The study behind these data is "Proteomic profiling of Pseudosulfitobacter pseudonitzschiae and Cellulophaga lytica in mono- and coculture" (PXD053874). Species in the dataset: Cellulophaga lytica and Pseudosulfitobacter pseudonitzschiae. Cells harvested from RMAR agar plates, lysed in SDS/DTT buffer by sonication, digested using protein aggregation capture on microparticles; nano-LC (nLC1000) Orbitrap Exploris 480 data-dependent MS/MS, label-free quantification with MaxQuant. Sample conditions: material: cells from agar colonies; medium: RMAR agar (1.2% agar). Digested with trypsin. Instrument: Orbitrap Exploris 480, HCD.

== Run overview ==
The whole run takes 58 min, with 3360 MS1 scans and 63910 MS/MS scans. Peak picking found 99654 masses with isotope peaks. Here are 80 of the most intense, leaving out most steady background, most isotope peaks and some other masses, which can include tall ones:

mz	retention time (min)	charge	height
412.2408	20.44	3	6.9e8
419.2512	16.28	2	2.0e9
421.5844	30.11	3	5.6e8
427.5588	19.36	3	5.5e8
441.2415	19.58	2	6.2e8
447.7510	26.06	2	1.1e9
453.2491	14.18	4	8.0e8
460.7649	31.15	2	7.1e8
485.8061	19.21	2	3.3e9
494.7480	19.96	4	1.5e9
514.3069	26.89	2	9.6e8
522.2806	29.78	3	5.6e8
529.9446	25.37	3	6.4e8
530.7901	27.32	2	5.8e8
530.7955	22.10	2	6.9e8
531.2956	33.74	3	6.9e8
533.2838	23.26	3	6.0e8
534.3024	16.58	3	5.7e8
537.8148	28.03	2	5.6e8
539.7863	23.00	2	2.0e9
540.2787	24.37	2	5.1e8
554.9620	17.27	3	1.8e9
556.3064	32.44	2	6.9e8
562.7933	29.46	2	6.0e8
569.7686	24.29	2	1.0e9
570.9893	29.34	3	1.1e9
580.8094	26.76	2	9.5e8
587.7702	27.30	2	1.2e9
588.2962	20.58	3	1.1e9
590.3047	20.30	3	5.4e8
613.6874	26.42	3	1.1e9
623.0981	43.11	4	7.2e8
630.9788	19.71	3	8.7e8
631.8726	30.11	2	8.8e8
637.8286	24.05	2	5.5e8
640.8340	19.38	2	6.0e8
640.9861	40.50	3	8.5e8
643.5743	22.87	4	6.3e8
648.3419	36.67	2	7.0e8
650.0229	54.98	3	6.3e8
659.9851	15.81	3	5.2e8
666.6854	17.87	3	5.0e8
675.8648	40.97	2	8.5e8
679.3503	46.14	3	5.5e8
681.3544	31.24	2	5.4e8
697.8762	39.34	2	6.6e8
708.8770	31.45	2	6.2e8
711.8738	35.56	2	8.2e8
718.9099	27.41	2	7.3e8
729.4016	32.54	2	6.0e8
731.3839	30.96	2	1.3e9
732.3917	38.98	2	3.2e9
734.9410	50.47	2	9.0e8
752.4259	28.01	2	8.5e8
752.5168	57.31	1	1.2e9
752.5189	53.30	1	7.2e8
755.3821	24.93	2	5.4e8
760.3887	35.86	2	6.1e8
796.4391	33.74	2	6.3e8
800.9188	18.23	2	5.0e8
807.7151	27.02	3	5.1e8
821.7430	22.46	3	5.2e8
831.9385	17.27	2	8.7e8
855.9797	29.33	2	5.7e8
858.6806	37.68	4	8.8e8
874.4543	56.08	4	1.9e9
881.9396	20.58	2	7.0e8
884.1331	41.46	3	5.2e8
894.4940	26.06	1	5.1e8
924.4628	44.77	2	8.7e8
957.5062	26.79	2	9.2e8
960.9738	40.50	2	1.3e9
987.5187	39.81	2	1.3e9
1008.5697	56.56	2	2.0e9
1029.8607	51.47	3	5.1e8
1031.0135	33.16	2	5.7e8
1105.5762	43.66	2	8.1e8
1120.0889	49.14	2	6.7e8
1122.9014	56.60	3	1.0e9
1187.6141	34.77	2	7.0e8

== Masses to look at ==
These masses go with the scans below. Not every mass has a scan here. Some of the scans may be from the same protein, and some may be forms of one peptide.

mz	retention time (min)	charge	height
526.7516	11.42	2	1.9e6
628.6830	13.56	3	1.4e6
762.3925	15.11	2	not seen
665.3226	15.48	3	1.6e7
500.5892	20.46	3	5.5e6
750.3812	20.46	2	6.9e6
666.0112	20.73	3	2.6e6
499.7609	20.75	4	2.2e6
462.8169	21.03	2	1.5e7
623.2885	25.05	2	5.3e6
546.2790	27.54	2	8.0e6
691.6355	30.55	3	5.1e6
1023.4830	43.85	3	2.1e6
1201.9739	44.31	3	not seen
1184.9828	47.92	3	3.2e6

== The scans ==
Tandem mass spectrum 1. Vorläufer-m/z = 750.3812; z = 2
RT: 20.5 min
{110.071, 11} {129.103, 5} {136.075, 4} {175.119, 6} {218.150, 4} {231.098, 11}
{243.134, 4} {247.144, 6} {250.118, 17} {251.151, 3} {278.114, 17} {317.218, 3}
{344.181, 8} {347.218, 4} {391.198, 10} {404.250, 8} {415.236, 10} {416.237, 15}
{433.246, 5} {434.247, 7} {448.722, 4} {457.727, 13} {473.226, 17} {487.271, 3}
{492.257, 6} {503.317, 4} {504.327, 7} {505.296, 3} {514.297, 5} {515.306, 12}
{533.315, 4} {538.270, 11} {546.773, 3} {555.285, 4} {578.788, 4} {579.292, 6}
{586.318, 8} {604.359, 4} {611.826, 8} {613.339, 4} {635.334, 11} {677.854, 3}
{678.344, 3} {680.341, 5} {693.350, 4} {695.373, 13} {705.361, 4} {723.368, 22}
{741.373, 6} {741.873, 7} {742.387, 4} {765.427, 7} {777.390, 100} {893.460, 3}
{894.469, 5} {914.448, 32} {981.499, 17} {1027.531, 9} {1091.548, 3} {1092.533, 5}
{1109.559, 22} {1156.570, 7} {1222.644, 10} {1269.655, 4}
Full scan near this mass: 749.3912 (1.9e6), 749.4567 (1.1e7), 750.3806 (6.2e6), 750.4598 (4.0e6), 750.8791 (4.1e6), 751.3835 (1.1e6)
Annotated peaks:
175.119  y1 +R
492.257  y4 +PGY
579.292  y5 +S
680.341  y6 +T
777.390  y7 +P
914.448  y8 +H
457.727  y8(2+)
1027.531  y9 +L
1156.570  y10 +E
578.788  y10(2+)
1269.655  y11 +L
635.334  y11(2+)
231.098  b2 +TE
344.181  b3 +L
473.226  b4 +E
723.368  b6 +LH
448.722  y8-18(2+)
705.361  b6-18
695.373  a6
741.373  precursor-18(2+)
741.873  precursor-17(2+)
243.134  internal EL
251.151  internal LH
110.071  Imm-H
136.075  Imm-Y
Top candidate: TELELHPTSPGYR
Assignment confidence: 0.99
Other contenders: none found
From: Asparagine synthetase B (Celly_2400, F0RH13)

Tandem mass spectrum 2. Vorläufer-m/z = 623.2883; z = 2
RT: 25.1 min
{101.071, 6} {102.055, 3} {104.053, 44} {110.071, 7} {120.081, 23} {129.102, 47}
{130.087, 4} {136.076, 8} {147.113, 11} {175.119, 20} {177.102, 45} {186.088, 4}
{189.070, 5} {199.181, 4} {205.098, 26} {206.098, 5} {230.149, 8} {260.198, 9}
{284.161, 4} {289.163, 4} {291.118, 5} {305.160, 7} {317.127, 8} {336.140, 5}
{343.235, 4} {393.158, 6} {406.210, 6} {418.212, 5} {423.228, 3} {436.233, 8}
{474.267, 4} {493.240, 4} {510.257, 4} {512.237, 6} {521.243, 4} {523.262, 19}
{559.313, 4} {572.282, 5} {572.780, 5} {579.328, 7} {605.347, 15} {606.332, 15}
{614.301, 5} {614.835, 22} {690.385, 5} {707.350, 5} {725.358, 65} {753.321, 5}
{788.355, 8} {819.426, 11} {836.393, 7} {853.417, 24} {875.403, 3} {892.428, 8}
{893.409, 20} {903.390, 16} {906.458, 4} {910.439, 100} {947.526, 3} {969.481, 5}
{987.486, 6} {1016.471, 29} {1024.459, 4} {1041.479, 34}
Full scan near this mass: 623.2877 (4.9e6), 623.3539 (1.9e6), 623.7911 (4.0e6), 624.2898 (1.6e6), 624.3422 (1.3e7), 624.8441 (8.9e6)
Annotated peaks:
175.119  y1 +R
289.163  y2 +N
436.233  y3 +F
523.262  y4 +S
725.358  y6 +TT
853.417  y7 +Q
910.439  y8 +G
1041.479  y9 +M
521.243  y9(2+)
205.098  b2 +GF
336.140  b3 +M
393.158  b4 +G
707.350  y6-18
836.393  y7-17
892.428  y8-18
893.409  y8-17
1024.459  y9-17
512.237  y9-18(2+)
177.102  a2
186.088  internal GQ
189.070  internal MG
317.127  internal MGQ
101.071  Imm-Q
104.053  Imm-M
120.081  Imm-F
206.098  b2+i
Top candidate: GFMGQTTSFNR
Assignment confidence: 0.99
Other contenders: none found
From: Asparagine synthetase B (Celly_2400, F0RH13)

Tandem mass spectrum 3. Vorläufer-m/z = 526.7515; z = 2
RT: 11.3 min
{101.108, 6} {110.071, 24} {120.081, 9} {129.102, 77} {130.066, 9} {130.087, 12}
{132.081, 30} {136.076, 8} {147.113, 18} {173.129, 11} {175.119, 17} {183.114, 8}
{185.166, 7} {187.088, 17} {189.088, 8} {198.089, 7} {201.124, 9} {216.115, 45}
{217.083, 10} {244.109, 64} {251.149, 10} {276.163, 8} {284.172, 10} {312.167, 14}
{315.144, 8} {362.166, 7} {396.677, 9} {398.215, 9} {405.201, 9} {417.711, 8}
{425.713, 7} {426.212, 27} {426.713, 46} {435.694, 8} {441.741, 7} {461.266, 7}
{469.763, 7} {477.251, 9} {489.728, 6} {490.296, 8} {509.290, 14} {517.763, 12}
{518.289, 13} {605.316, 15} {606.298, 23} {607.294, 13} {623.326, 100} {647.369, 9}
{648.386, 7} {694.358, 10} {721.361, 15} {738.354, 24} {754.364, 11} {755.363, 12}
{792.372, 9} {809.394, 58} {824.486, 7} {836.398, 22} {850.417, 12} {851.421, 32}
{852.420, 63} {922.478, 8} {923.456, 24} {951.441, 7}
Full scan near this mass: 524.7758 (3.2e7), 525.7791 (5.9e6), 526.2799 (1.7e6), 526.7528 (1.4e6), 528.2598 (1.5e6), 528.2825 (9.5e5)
Annotated peaks:
147.113  y1 +K
284.172  y2 +H
398.215  y3 +N
623.326  y5 +PQ
312.167  y5(2+)
738.354  y6 +D
809.394  y7 +A
405.201  y7(2+)
244.109  b2 +GW
315.144  b3 +A
129.102  y1-18
130.087  y1-17
606.298  y5-17
792.372  y7-17
489.728  y8-17(2+)
216.115  a2
101.108  Imm-K
110.071  Imm-H
Top candidate: GWADPQNHK
Assignment confidence: 0.99
Other contenders: none found
From: Xaa-Pro dipeptidyl-peptidase (Celly_2678, F0RAD2)

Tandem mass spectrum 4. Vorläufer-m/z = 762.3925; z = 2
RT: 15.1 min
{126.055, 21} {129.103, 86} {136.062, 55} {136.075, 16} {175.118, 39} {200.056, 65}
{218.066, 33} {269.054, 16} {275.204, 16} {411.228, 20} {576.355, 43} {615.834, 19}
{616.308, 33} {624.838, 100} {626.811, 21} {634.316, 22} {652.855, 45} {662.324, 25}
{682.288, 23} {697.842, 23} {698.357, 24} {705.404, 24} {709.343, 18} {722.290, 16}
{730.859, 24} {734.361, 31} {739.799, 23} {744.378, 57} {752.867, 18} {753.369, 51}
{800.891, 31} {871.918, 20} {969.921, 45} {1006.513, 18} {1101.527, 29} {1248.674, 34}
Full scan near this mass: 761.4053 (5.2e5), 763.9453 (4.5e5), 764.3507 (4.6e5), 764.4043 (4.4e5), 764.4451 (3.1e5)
Annotated peaks: none
Top candidate: unidentified

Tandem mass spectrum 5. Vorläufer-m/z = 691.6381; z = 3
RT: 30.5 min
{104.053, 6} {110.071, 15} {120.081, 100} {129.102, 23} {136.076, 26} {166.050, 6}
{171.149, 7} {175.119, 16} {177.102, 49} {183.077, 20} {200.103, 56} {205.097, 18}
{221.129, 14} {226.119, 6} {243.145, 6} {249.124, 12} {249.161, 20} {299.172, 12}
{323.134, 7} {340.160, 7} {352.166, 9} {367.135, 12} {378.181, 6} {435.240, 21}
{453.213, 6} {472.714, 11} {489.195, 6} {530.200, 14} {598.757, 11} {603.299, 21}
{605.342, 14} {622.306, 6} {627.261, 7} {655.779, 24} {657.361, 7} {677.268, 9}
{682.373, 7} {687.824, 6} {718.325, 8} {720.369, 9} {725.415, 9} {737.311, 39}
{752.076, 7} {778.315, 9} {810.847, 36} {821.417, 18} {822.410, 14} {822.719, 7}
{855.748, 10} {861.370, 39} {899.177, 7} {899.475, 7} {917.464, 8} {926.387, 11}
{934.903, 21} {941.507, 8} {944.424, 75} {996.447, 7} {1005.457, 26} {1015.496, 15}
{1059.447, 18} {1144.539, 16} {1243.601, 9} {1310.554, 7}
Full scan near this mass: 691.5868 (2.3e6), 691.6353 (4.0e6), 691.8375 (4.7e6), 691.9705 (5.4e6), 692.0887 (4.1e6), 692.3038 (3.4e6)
Annotated peaks:
175.119  y1 +R
603.299  y4 +YQH
718.325  y5 +D
944.424  y7 +PE
472.714  y7(2+)
1059.447  y8 +D
598.757  y9(2+) +H
1310.554  y11 +GG
655.779  y11(2+)
737.311  y12(2+) +Y
810.847  y13(2+) +F
861.370  y14(2+) +T
934.903  y15(2+) +F
205.097  b2 +GF
352.166  b3 +F
453.213  b4 +T
926.387  y15-17(2+)
177.102  a2
221.129  internal FT-28
249.124  internal FT
367.135  internal GGHD
110.071  Imm-H
120.081  Imm-F
136.076  Imm-Y
Top candidate: GFFTFYGGHDPEDYQHR
Assignment confidence: 0.99
Other contenders: none found
From: Asparagine synthetase B (Celly_2400, F0RH13)

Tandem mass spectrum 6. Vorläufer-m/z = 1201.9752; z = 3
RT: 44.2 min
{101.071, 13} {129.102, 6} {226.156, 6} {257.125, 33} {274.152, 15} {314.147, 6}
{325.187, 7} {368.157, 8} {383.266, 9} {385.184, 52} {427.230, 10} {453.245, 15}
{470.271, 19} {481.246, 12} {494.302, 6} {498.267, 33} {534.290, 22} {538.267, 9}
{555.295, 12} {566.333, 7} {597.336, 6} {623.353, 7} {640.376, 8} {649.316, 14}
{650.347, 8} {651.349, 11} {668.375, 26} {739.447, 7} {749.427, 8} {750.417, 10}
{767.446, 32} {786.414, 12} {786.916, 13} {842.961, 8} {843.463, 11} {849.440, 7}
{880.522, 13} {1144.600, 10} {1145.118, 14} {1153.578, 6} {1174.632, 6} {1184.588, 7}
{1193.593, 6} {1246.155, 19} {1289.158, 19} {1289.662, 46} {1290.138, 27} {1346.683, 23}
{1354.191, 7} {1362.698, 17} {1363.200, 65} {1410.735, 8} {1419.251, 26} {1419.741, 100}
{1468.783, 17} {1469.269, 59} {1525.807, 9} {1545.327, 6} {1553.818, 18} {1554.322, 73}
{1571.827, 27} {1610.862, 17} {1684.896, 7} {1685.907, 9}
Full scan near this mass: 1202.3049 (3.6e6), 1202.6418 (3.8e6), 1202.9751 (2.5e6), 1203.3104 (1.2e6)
Annotated peaks:
534.290  y5
649.316  y6 +D
849.440  y8 +TV
1346.683  y13
1571.827  y15 +PK
786.414  y15(2+)
1684.896  y16 +L
842.961  y16(2+)
1144.600  y21(2+)
1289.158  y24(2+) +SSD
1362.698  y25(2+) +F
1419.251  y26(2+) +I
1468.783  y27(2+) +V
1553.818  y29(2+) +GL
257.125  b3 +AGQ
385.184  b4 +Q
498.267  b5 +I
555.295  b6 +G
668.375  b7 +L
767.446  b8 +V
880.522  b9 +I
129.102  y1-18
1354.191  y25-17(2+)
1410.735  y26-17(2+)
1545.327  y29-17(2+)
368.157  b4-17
481.246  b5-17
538.267  b6-17
651.349  b7-17
749.427  b8-18
750.417  b8-17
1419.741  b27-18(2+)
101.071  a2
470.271  a5
640.376  a7
739.447  a8
226.156  internal PK
314.147  internal GQQ
383.266  internal IGLV
427.230  internal GQQI
786.916  y15(2+)+i
843.463  y16(2+)+i
1289.662  y24(2+)+i
1685.907  y16+i
Top candidate: AGQQIGLVIFSSDNQFTILPKPGTELTVDTNATK
Assignment confidence: 0.90
Other contenders: none found
From: Xaa-Pro dipeptidyl-peptidase (Celly_2678, F0RAD2)

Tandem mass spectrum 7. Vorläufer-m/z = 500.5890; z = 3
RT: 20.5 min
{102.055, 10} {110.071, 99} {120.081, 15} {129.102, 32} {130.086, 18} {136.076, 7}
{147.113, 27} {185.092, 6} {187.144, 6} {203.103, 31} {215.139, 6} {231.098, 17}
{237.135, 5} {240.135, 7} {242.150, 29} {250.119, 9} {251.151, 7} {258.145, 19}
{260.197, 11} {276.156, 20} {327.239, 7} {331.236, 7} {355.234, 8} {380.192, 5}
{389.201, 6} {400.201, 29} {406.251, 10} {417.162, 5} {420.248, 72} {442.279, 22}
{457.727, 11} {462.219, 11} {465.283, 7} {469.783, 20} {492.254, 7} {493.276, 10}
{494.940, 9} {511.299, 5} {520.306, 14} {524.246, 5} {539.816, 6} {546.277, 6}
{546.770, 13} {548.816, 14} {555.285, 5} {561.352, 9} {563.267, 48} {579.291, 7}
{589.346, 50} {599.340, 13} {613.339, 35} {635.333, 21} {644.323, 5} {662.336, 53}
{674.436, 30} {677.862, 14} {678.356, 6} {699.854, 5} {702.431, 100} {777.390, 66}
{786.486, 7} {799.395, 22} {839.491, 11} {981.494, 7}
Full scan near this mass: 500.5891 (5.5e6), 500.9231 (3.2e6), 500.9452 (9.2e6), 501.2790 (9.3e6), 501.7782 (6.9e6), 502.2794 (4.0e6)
The same neutral mass as scan 1, in a different charge state and at about the same time. Shared peaks include scan 1's b2, y4, y5, y7, y8(2+) and y11(2+).
Annotated peaks:
492.254  y4
579.291  y5 +S
777.390  y7 +PT
389.201  y7(2+)
457.727  y8(2+) +H
635.333  y11(2+) +LEL
699.854  y12(2+) +E
231.098  b2 +TE
380.192  y7-18(2+)
203.103  a2
493.276  internal LELH
102.055  Imm-E
110.071  Imm-H
136.076  Imm-Y
Top candidate: TELELHPTSPGYR
Assignment confidence: 0.99
Other contenders: none found
From: Asparagine synthetase B (Celly_2400, F0RH13)
Likely co-fragmented peptide: RSVVFLHVTGEEK/3 at m/z 500.95, with y1 147.113, y2 276.156, b4 442.279, y4 462.219, y5 563.267, b5 589.346, y6 662.336, b6 702.431, y7 799.395, b7 839.491

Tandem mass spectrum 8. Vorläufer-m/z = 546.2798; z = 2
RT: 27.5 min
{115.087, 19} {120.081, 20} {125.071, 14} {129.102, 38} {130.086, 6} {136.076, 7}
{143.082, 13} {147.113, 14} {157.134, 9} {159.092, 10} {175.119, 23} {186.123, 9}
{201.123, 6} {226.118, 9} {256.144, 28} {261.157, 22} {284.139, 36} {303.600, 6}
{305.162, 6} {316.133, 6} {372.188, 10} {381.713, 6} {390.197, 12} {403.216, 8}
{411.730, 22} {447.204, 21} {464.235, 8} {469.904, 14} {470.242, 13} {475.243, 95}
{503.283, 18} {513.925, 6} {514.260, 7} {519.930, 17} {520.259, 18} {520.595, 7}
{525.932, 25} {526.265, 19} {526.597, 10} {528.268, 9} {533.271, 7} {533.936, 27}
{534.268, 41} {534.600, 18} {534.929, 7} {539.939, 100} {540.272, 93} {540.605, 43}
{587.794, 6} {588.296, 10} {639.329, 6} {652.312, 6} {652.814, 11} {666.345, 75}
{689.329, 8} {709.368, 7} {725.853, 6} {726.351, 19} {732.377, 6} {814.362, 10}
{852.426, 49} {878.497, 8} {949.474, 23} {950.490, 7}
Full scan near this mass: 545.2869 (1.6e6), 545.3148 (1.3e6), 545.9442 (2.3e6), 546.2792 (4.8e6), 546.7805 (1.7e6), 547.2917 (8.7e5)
Annotated peaks:
147.113  y1 +K
261.157  y2 +N
390.197  y3 +E
503.283  y4 +I
666.345  y5 +Y
852.426  y6 +W
949.474  y7 +P
475.243  y7(2+)
143.082  b2 +AA
129.102  y1-18
130.086  y1-17
372.188  y3-18
125.071  b2-18
115.087  a2
447.204  internal PWY
689.329  internal PWYIE
136.076  Imm-Y
159.092  Imm-W
Top candidate: AAPWYIENK
Assignment confidence: 0.99
Other contenders: none found
From: Asparagine synthetase B (Celly_2400, F0RH13)

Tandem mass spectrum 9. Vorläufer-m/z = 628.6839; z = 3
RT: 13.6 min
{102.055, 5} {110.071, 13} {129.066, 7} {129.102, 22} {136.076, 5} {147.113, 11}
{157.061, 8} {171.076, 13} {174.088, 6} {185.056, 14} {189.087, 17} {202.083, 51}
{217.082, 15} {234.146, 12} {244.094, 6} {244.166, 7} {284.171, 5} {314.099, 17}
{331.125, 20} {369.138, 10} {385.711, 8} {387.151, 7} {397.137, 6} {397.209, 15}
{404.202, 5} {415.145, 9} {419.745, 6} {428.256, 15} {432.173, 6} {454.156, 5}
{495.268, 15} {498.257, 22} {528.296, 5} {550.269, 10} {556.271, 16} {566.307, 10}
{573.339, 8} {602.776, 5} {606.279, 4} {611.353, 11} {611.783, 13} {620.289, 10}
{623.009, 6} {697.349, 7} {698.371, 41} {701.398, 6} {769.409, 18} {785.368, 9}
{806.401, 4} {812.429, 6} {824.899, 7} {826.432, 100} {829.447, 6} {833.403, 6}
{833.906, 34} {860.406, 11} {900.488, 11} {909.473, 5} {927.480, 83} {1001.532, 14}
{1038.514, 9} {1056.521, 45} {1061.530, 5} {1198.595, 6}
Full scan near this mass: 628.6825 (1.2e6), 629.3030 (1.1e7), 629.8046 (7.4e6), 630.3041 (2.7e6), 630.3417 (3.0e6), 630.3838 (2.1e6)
Annotated peaks:
147.113  y1 +K
573.339  y5
701.398  y6 +Q
829.447  y7 +Q
900.488  y8 +A
1001.532  y9 +T
385.711  b6(2+)
528.296  b9(2+) +ITA
129.102  y1-18
812.429  y7-17
623.009  precursor-17(3+)
102.055  Imm-E
Top candidate: RLEKNEITAQQAQNLK
Assignment confidence: 0.90
Other contenders: none found
From: Outer membrane protein beta-barrel domain-containing protein (Celly_2000, F0RDR1)
Likely co-fragmented peptide: SNETGASLTYSK/2 at m/z 629.30, with b2 202.083, y2 234.146, b3 331.125, y3 397.209, b4 432.173, y4 498.257, y6 698.371, y7 769.409, y8 826.432, y9 927.480, y10 1056.521

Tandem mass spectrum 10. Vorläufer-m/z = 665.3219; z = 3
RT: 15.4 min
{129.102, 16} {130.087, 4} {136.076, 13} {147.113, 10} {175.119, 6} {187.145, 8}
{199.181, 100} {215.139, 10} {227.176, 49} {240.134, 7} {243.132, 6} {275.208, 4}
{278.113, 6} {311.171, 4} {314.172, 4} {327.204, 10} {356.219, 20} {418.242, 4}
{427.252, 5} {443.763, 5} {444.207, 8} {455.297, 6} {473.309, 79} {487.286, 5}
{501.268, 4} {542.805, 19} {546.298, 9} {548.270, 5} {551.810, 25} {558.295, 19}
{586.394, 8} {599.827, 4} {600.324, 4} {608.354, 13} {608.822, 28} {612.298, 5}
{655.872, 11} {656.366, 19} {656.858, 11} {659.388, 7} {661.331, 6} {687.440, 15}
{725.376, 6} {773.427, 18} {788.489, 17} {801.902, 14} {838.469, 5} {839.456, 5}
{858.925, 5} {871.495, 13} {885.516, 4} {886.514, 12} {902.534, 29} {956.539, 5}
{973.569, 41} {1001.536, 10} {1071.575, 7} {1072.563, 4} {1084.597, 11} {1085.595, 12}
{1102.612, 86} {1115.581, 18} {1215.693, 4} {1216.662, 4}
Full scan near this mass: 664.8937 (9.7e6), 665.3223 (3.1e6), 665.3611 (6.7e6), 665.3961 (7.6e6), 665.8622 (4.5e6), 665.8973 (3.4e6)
Annotated peaks: none
Top candidate: no peptide assigned
Seems to contain ions of: LIEANTTIPTKK/2 at m/z 664.89, with y1 147.113, b2 227.176, y2 275.208, b3 356.219, b4 427.252, y4 473.309, y5 586.394, y6 687.440, y7 788.489, y8 902.534, y9 973.569, y10 1102.612, y11 1215.693

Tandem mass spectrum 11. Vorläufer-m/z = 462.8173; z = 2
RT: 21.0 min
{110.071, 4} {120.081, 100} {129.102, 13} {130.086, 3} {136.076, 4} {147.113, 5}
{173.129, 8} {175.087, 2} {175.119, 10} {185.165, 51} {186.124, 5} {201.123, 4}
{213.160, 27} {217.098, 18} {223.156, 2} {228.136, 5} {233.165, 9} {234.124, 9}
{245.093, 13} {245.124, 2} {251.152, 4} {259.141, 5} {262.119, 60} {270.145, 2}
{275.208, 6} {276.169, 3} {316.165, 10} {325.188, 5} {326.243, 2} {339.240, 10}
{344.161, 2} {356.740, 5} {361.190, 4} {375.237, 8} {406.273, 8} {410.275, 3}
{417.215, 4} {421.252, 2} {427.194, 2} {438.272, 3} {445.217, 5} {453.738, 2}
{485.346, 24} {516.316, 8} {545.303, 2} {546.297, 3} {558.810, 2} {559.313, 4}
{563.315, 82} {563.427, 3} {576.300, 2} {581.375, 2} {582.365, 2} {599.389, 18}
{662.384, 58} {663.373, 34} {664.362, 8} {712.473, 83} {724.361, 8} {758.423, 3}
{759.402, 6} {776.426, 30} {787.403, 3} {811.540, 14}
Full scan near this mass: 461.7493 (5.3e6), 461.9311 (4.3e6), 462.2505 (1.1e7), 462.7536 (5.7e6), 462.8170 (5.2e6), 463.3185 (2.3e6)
Annotated peaks:
147.113  y1 +K
275.208  y2 +K
485.346  y4 +PL
599.389  y5 +N
712.473  y6 +L
356.740  y6(2+)
811.540  y7 +V
406.273  y7(2+)
213.160  b2 +LV
326.243  b3 +L
129.102  y1-18
130.086  y1-17
582.365  y5-17
185.165  a2
325.188  internal LNP
339.240  internal PLK
438.272  internal LNPL
Top candidate: LVLNPLKK
Assignment confidence: 0.99
Other contenders: none found
From: Xaa-Pro dipeptidyl-peptidase (Celly_2678, F0RAD2)
Likely co-fragmented peptide: FNVTSVTR/2 at m/z 462.25, with y1 175.119, b2 262.119, y2 276.169, b3 361.190, y3 375.237, y5 563.315, y6 662.384, y7 776.426

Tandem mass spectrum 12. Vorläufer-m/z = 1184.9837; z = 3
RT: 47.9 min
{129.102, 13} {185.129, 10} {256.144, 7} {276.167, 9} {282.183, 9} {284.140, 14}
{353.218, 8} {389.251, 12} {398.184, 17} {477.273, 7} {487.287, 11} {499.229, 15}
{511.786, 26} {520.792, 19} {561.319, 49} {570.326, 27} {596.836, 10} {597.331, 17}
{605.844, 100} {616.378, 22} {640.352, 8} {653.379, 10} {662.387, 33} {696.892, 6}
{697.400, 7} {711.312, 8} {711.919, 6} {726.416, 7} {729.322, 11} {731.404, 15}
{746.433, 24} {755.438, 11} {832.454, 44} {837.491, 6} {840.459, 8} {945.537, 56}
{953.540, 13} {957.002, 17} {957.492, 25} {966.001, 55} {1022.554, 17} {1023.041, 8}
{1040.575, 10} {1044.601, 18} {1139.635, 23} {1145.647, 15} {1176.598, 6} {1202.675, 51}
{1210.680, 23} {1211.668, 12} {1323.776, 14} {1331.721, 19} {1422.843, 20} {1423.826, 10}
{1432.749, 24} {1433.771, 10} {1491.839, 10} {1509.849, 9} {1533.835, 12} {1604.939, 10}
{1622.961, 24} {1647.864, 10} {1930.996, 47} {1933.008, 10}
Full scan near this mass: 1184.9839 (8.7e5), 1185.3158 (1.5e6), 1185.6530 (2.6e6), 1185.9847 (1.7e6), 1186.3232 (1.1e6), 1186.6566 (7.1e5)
Annotated peaks:
276.167  y2 +TR
389.251  y3 +I
616.378  y5 +NI
731.404  y6 +D
832.454  y7 +T
945.537  y8 +I
1044.601  y9 +V
1145.647  y10 +T
1202.675  y11 +G
1331.721  y12 +E
1432.749  y13 +T
1647.864  y15 +NT
1930.996  y17 +PW
966.001  y17(2+)
1022.554  y18(2+) +L
185.129  b2 +IA
487.287  b5 +SSK
726.416  b8 +PAA
840.459  b9 +N
953.540  b10 +L
477.273  b10(2+)
1040.575  b11 +S
520.792  b11(2+)
1139.635  b12 +V
570.326  b12(2+)
1210.680  b13 +A
605.844  b13(2+)
1323.776  b14 +L
662.387  b14(2+)
1422.843  b15 +V
711.919  b15(2+)
1509.849  b16 +S
755.438  b16(2+)
1622.961  b17 +L
957.002  y17-18(2+)
957.492  y17-17(2+)
511.786  b11-18(2+)
561.319  b12-18(2+)
596.836  b13-18(2+)
597.331  b13-17(2+)
653.379  b14-18(2+)
1491.839  b16-18
746.433  b16-18(2+)
1604.939  b17-18
256.144  internal PW-28
284.140  internal PW
398.184  internal PWN
499.229  internal PWNT
729.322  internal PWNTTE
Top candidate: IASSKPAANLSVALVSLPWNTTEGTVITDNIITR
Assignment confidence: 0.99
Other contenders: none found
From: Xaa-Pro dipeptidyl-peptidase (Celly_2678, F0RAD2)

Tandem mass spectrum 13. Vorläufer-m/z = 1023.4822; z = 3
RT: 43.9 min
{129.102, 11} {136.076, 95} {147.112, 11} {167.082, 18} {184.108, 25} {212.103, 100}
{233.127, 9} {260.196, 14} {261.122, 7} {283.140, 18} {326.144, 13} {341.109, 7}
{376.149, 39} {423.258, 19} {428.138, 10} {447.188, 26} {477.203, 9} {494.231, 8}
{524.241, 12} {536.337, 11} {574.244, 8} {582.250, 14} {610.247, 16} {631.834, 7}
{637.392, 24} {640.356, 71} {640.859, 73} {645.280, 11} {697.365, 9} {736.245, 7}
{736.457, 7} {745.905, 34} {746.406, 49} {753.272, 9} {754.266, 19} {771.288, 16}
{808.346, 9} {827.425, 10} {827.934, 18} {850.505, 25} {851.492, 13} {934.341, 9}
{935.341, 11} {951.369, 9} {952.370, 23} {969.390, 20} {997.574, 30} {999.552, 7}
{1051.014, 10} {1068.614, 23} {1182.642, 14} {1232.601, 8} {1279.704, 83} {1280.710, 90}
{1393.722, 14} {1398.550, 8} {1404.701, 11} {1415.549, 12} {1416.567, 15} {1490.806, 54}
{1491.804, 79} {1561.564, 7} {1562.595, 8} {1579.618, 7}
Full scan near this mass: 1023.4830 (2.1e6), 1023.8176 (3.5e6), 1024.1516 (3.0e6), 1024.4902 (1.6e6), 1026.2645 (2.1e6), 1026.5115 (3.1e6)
Annotated peaks:
147.112  y1 +K
260.196  y2 +L
423.258  y3 +Y
536.337  y4 +L
637.392  y5 +T
736.457  y6 +V
850.505  y7 +N
997.574  y8 +F
1068.614  y9 +A
1182.642  y10 +N
1279.704  y11 +P
640.356  y11(2+)
1393.722  y12 +N
697.365  y12(2+)
1490.806  y13 +P
745.905  y13(2+)
827.425  y14(2+) +Y
771.288  b7
969.390  b9 +PT
1415.549  b13
129.102  y1-18
631.834  y11-17(2+)
341.109  b3-18
428.138  b4-18
753.272  b7-18
754.266  b7-17
951.369  b9-18
952.370  b9-17
1398.550  b13-17
184.108  internal PN-28
212.103  internal PN
233.127  internal PY-28
261.122  internal PY
283.140  internal PNA
326.144  internal PNN
376.149  internal PYD
447.188  internal PYDA
494.231  internal PNPNA
524.241  internal PNNPT
610.247  internal PYDAY
136.076  Imm-Y
640.859  y11(2+)+i
746.406  y13(2+)+i
827.934  y14(2+)+i
1280.710  y11+i
1491.804  y13+i
Top candidate: ENDSPNNPTPYDAYPNPNAFNVTLYLK
Assignment confidence: 0.99
Other contenders: none found
From: Xaa-Pro dipeptidyl-peptidase (Celly_2678, F0RAD2)

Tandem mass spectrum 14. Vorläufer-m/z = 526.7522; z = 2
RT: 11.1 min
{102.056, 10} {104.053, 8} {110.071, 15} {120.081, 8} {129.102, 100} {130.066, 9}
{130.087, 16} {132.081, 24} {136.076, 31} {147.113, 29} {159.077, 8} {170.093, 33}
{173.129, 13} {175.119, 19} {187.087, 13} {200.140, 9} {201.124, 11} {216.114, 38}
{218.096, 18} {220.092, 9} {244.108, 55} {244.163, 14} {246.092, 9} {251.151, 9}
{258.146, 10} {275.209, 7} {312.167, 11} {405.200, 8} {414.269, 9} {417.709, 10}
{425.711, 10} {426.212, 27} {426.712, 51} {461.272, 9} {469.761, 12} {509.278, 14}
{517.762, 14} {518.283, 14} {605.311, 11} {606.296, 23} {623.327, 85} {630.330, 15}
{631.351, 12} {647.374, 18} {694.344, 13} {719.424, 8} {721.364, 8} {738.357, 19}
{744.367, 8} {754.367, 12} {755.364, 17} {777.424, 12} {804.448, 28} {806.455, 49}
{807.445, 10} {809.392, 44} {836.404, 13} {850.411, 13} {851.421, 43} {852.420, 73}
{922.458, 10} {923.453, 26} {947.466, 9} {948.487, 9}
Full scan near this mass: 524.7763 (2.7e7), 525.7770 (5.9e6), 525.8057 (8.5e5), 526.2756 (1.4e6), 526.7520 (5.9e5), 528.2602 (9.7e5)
The same precursor as scan 3 and at about the same time. Recurring here: scan 3's b2, y1, y5, y5(2+), y6, y7 and y7(2+).
Annotated peaks:
147.113  y1 +K
623.327  y5
312.167  y5(2+)
738.357  y6 +D
809.392  y7 +A
405.200  y7(2+)
244.108  b2 +GW
129.102  y1-18
130.087  y1-17
606.296  y5-17
216.114  a2
110.071  Imm-H
Top candidate: GWADPQNHK
Assignment confidence: 0.99
Other contenders: none found
From: Xaa-Pro dipeptidyl-peptidase (Celly_2678, F0RAD2)

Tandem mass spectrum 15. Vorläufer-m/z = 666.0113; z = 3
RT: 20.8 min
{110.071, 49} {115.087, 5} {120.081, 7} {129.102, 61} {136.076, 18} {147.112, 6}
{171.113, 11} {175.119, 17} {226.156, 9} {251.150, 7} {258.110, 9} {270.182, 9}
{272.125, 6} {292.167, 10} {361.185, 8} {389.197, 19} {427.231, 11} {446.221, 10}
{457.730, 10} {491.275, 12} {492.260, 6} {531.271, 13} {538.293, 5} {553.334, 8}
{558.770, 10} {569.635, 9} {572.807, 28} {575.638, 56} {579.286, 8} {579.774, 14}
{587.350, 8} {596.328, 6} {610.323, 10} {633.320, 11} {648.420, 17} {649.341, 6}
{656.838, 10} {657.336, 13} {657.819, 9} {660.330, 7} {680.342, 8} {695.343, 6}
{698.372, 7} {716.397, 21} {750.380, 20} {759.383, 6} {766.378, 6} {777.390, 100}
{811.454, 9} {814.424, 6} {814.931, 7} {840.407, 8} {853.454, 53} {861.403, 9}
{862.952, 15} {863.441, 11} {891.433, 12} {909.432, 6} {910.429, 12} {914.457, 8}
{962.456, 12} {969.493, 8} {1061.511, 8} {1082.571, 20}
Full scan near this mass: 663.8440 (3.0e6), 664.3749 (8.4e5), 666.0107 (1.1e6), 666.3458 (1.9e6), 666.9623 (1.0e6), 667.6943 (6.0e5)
Relative to scan 1, the neutral mass is about 496.26 Da heavier. The peaks in common include that scan's y1, y4, y5, y6, y7, y8 and y8(2+). Shifted by that mass: scan 1's b4 to 969.493 (b9 here).
Annotated peaks:
175.119  y1 +R
492.260  y4 +PGY
579.286  y5 +S
680.342  y6 +T
777.390  y7 +P
389.197  y7(2+)
914.457  y8 +H
457.730  y8(2+)
750.380  y13(2+)
814.424  y14(2+) +K
862.952  y15(2+) +P
575.638  y15(3+)
272.125  b3 +VGD
969.493  b9
1082.571  b10 +L
610.323  b11(2+) +H
759.383  y7-18
129.102  a2
660.330  precursor-17(3+)
226.156  internal PK
251.150  internal LH
698.372  internal PKTELE
110.071  Imm-H
136.076  Imm-Y
814.931  y14(2+)+i
Top candidate: VGDPKTELELHPTSPGYR
Assignment confidence: 0.99
Other contenders: none found
From: Asparagine synthetase B (Celly_2400, F0RH13)

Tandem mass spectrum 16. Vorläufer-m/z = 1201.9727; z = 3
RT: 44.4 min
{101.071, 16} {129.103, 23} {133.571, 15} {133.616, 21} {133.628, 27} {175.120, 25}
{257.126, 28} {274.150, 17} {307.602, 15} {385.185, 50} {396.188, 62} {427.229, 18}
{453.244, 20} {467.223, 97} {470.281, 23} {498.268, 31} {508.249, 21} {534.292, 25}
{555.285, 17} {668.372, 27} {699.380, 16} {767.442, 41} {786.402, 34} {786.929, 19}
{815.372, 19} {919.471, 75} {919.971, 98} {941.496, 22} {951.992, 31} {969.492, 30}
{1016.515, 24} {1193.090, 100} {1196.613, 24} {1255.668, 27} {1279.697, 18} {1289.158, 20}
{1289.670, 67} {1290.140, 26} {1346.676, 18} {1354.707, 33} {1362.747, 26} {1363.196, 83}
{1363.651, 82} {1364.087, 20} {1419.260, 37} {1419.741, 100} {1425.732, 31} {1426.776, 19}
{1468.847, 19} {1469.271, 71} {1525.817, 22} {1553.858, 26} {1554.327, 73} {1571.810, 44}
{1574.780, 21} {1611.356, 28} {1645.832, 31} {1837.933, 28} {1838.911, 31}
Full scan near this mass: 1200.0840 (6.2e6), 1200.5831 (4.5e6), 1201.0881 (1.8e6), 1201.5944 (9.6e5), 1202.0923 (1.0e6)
The same precursor as scan 6 and at about the same time. Recurring here: that scan's b7, b8, y5, y13, y15, y15(2+), y24(2+) and y26(2+).
Annotated peaks:
534.292  y5
1346.676  y13
1571.810  y15 +PK
786.402  y15(2+)
1289.158  y24(2+)
1419.260  y26(2+) +IF
257.126  b3 +AGQ
385.185  b4 +Q
498.268  b5 +I
555.285  b6 +G
668.372  b7 +L
767.442  b8 +V
129.103  y1-18
941.496  y18-17(2+)
1419.741  b27-18(2+)
1469.271  b28-18(2+)
101.071  a2
427.229  internal GQQI
Top candidate: AGQQIGLVIFSSDNQFTILPKPGTELTVDTNATK
Assignment confidence: 0.90
Other contenders: none found
From: Xaa-Pro dipeptidyl-peptidase (Celly_2678, F0RAD2)

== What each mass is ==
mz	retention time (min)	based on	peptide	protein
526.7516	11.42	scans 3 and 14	GWADPQNHK	Xaa-Pro dipeptidyl-peptidase (F0RAD2)
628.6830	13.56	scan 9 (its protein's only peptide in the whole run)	RLEKNEITAQQAQNLK	Outer membrane protein beta-barrel domain-containing protein (F0RDR1) (rests on one peptide)
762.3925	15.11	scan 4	not assigned	-
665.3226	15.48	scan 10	not assigned	-
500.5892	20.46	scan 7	TELELHPTSPGYR	Asparagine synthetase B (F0RH13)
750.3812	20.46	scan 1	TELELHPTSPGYR	Asparagine synthetase B (F0RH13)
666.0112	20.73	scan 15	VGDPKTELELHPTSPGYR	Asparagine synthetase B (F0RH13)
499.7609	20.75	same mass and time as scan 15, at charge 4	VGDPKTELELHPTSPGYR	Asparagine synthetase B (F0RH13)
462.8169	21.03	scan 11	LVLNPLKK	Xaa-Pro dipeptidyl-peptidase (F0RAD2)
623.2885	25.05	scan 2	GFMGQTTSFNR	Asparagine synthetase B (F0RH13)
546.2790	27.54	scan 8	AAPWYIENK	Asparagine synthetase B (F0RH13)
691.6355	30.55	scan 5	GFFTFYGGHDPEDYQHR	Asparagine synthetase B (F0RH13)
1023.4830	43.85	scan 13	ENDSPNNPTPYDAYPNPNAFNVTLYLK	Xaa-Pro dipeptidyl-peptidase (F0RAD2)
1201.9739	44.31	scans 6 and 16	AGQQIGLVIFSSDNQFTILPKPGTELTVDTNATK	Xaa-Pro dipeptidyl-peptidase (F0RAD2)
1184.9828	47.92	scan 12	IASSKPAANLSVALVSLPWNTTEGTVITDNIITR	Xaa-Pro dipeptidyl-peptidase (F0RAD2)

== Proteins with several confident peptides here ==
- Scans 1, 2, 5, 7, 8 and 15: 5 peptides of Asparagine synthetase B (Celly_2400, F0RH13). These scans cover residues 179-187, 328-338 and 367-401 of its 419 residues.
- Scans 3, 6, 11, 12, 13, 14 and 16: 5 peptides of Xaa-Pro dipeptidyl-peptidase (Celly_2678, F0RAD2). These scans cover residues 401-427, 436-443, 493-535 and 564-597 of its 614 residues.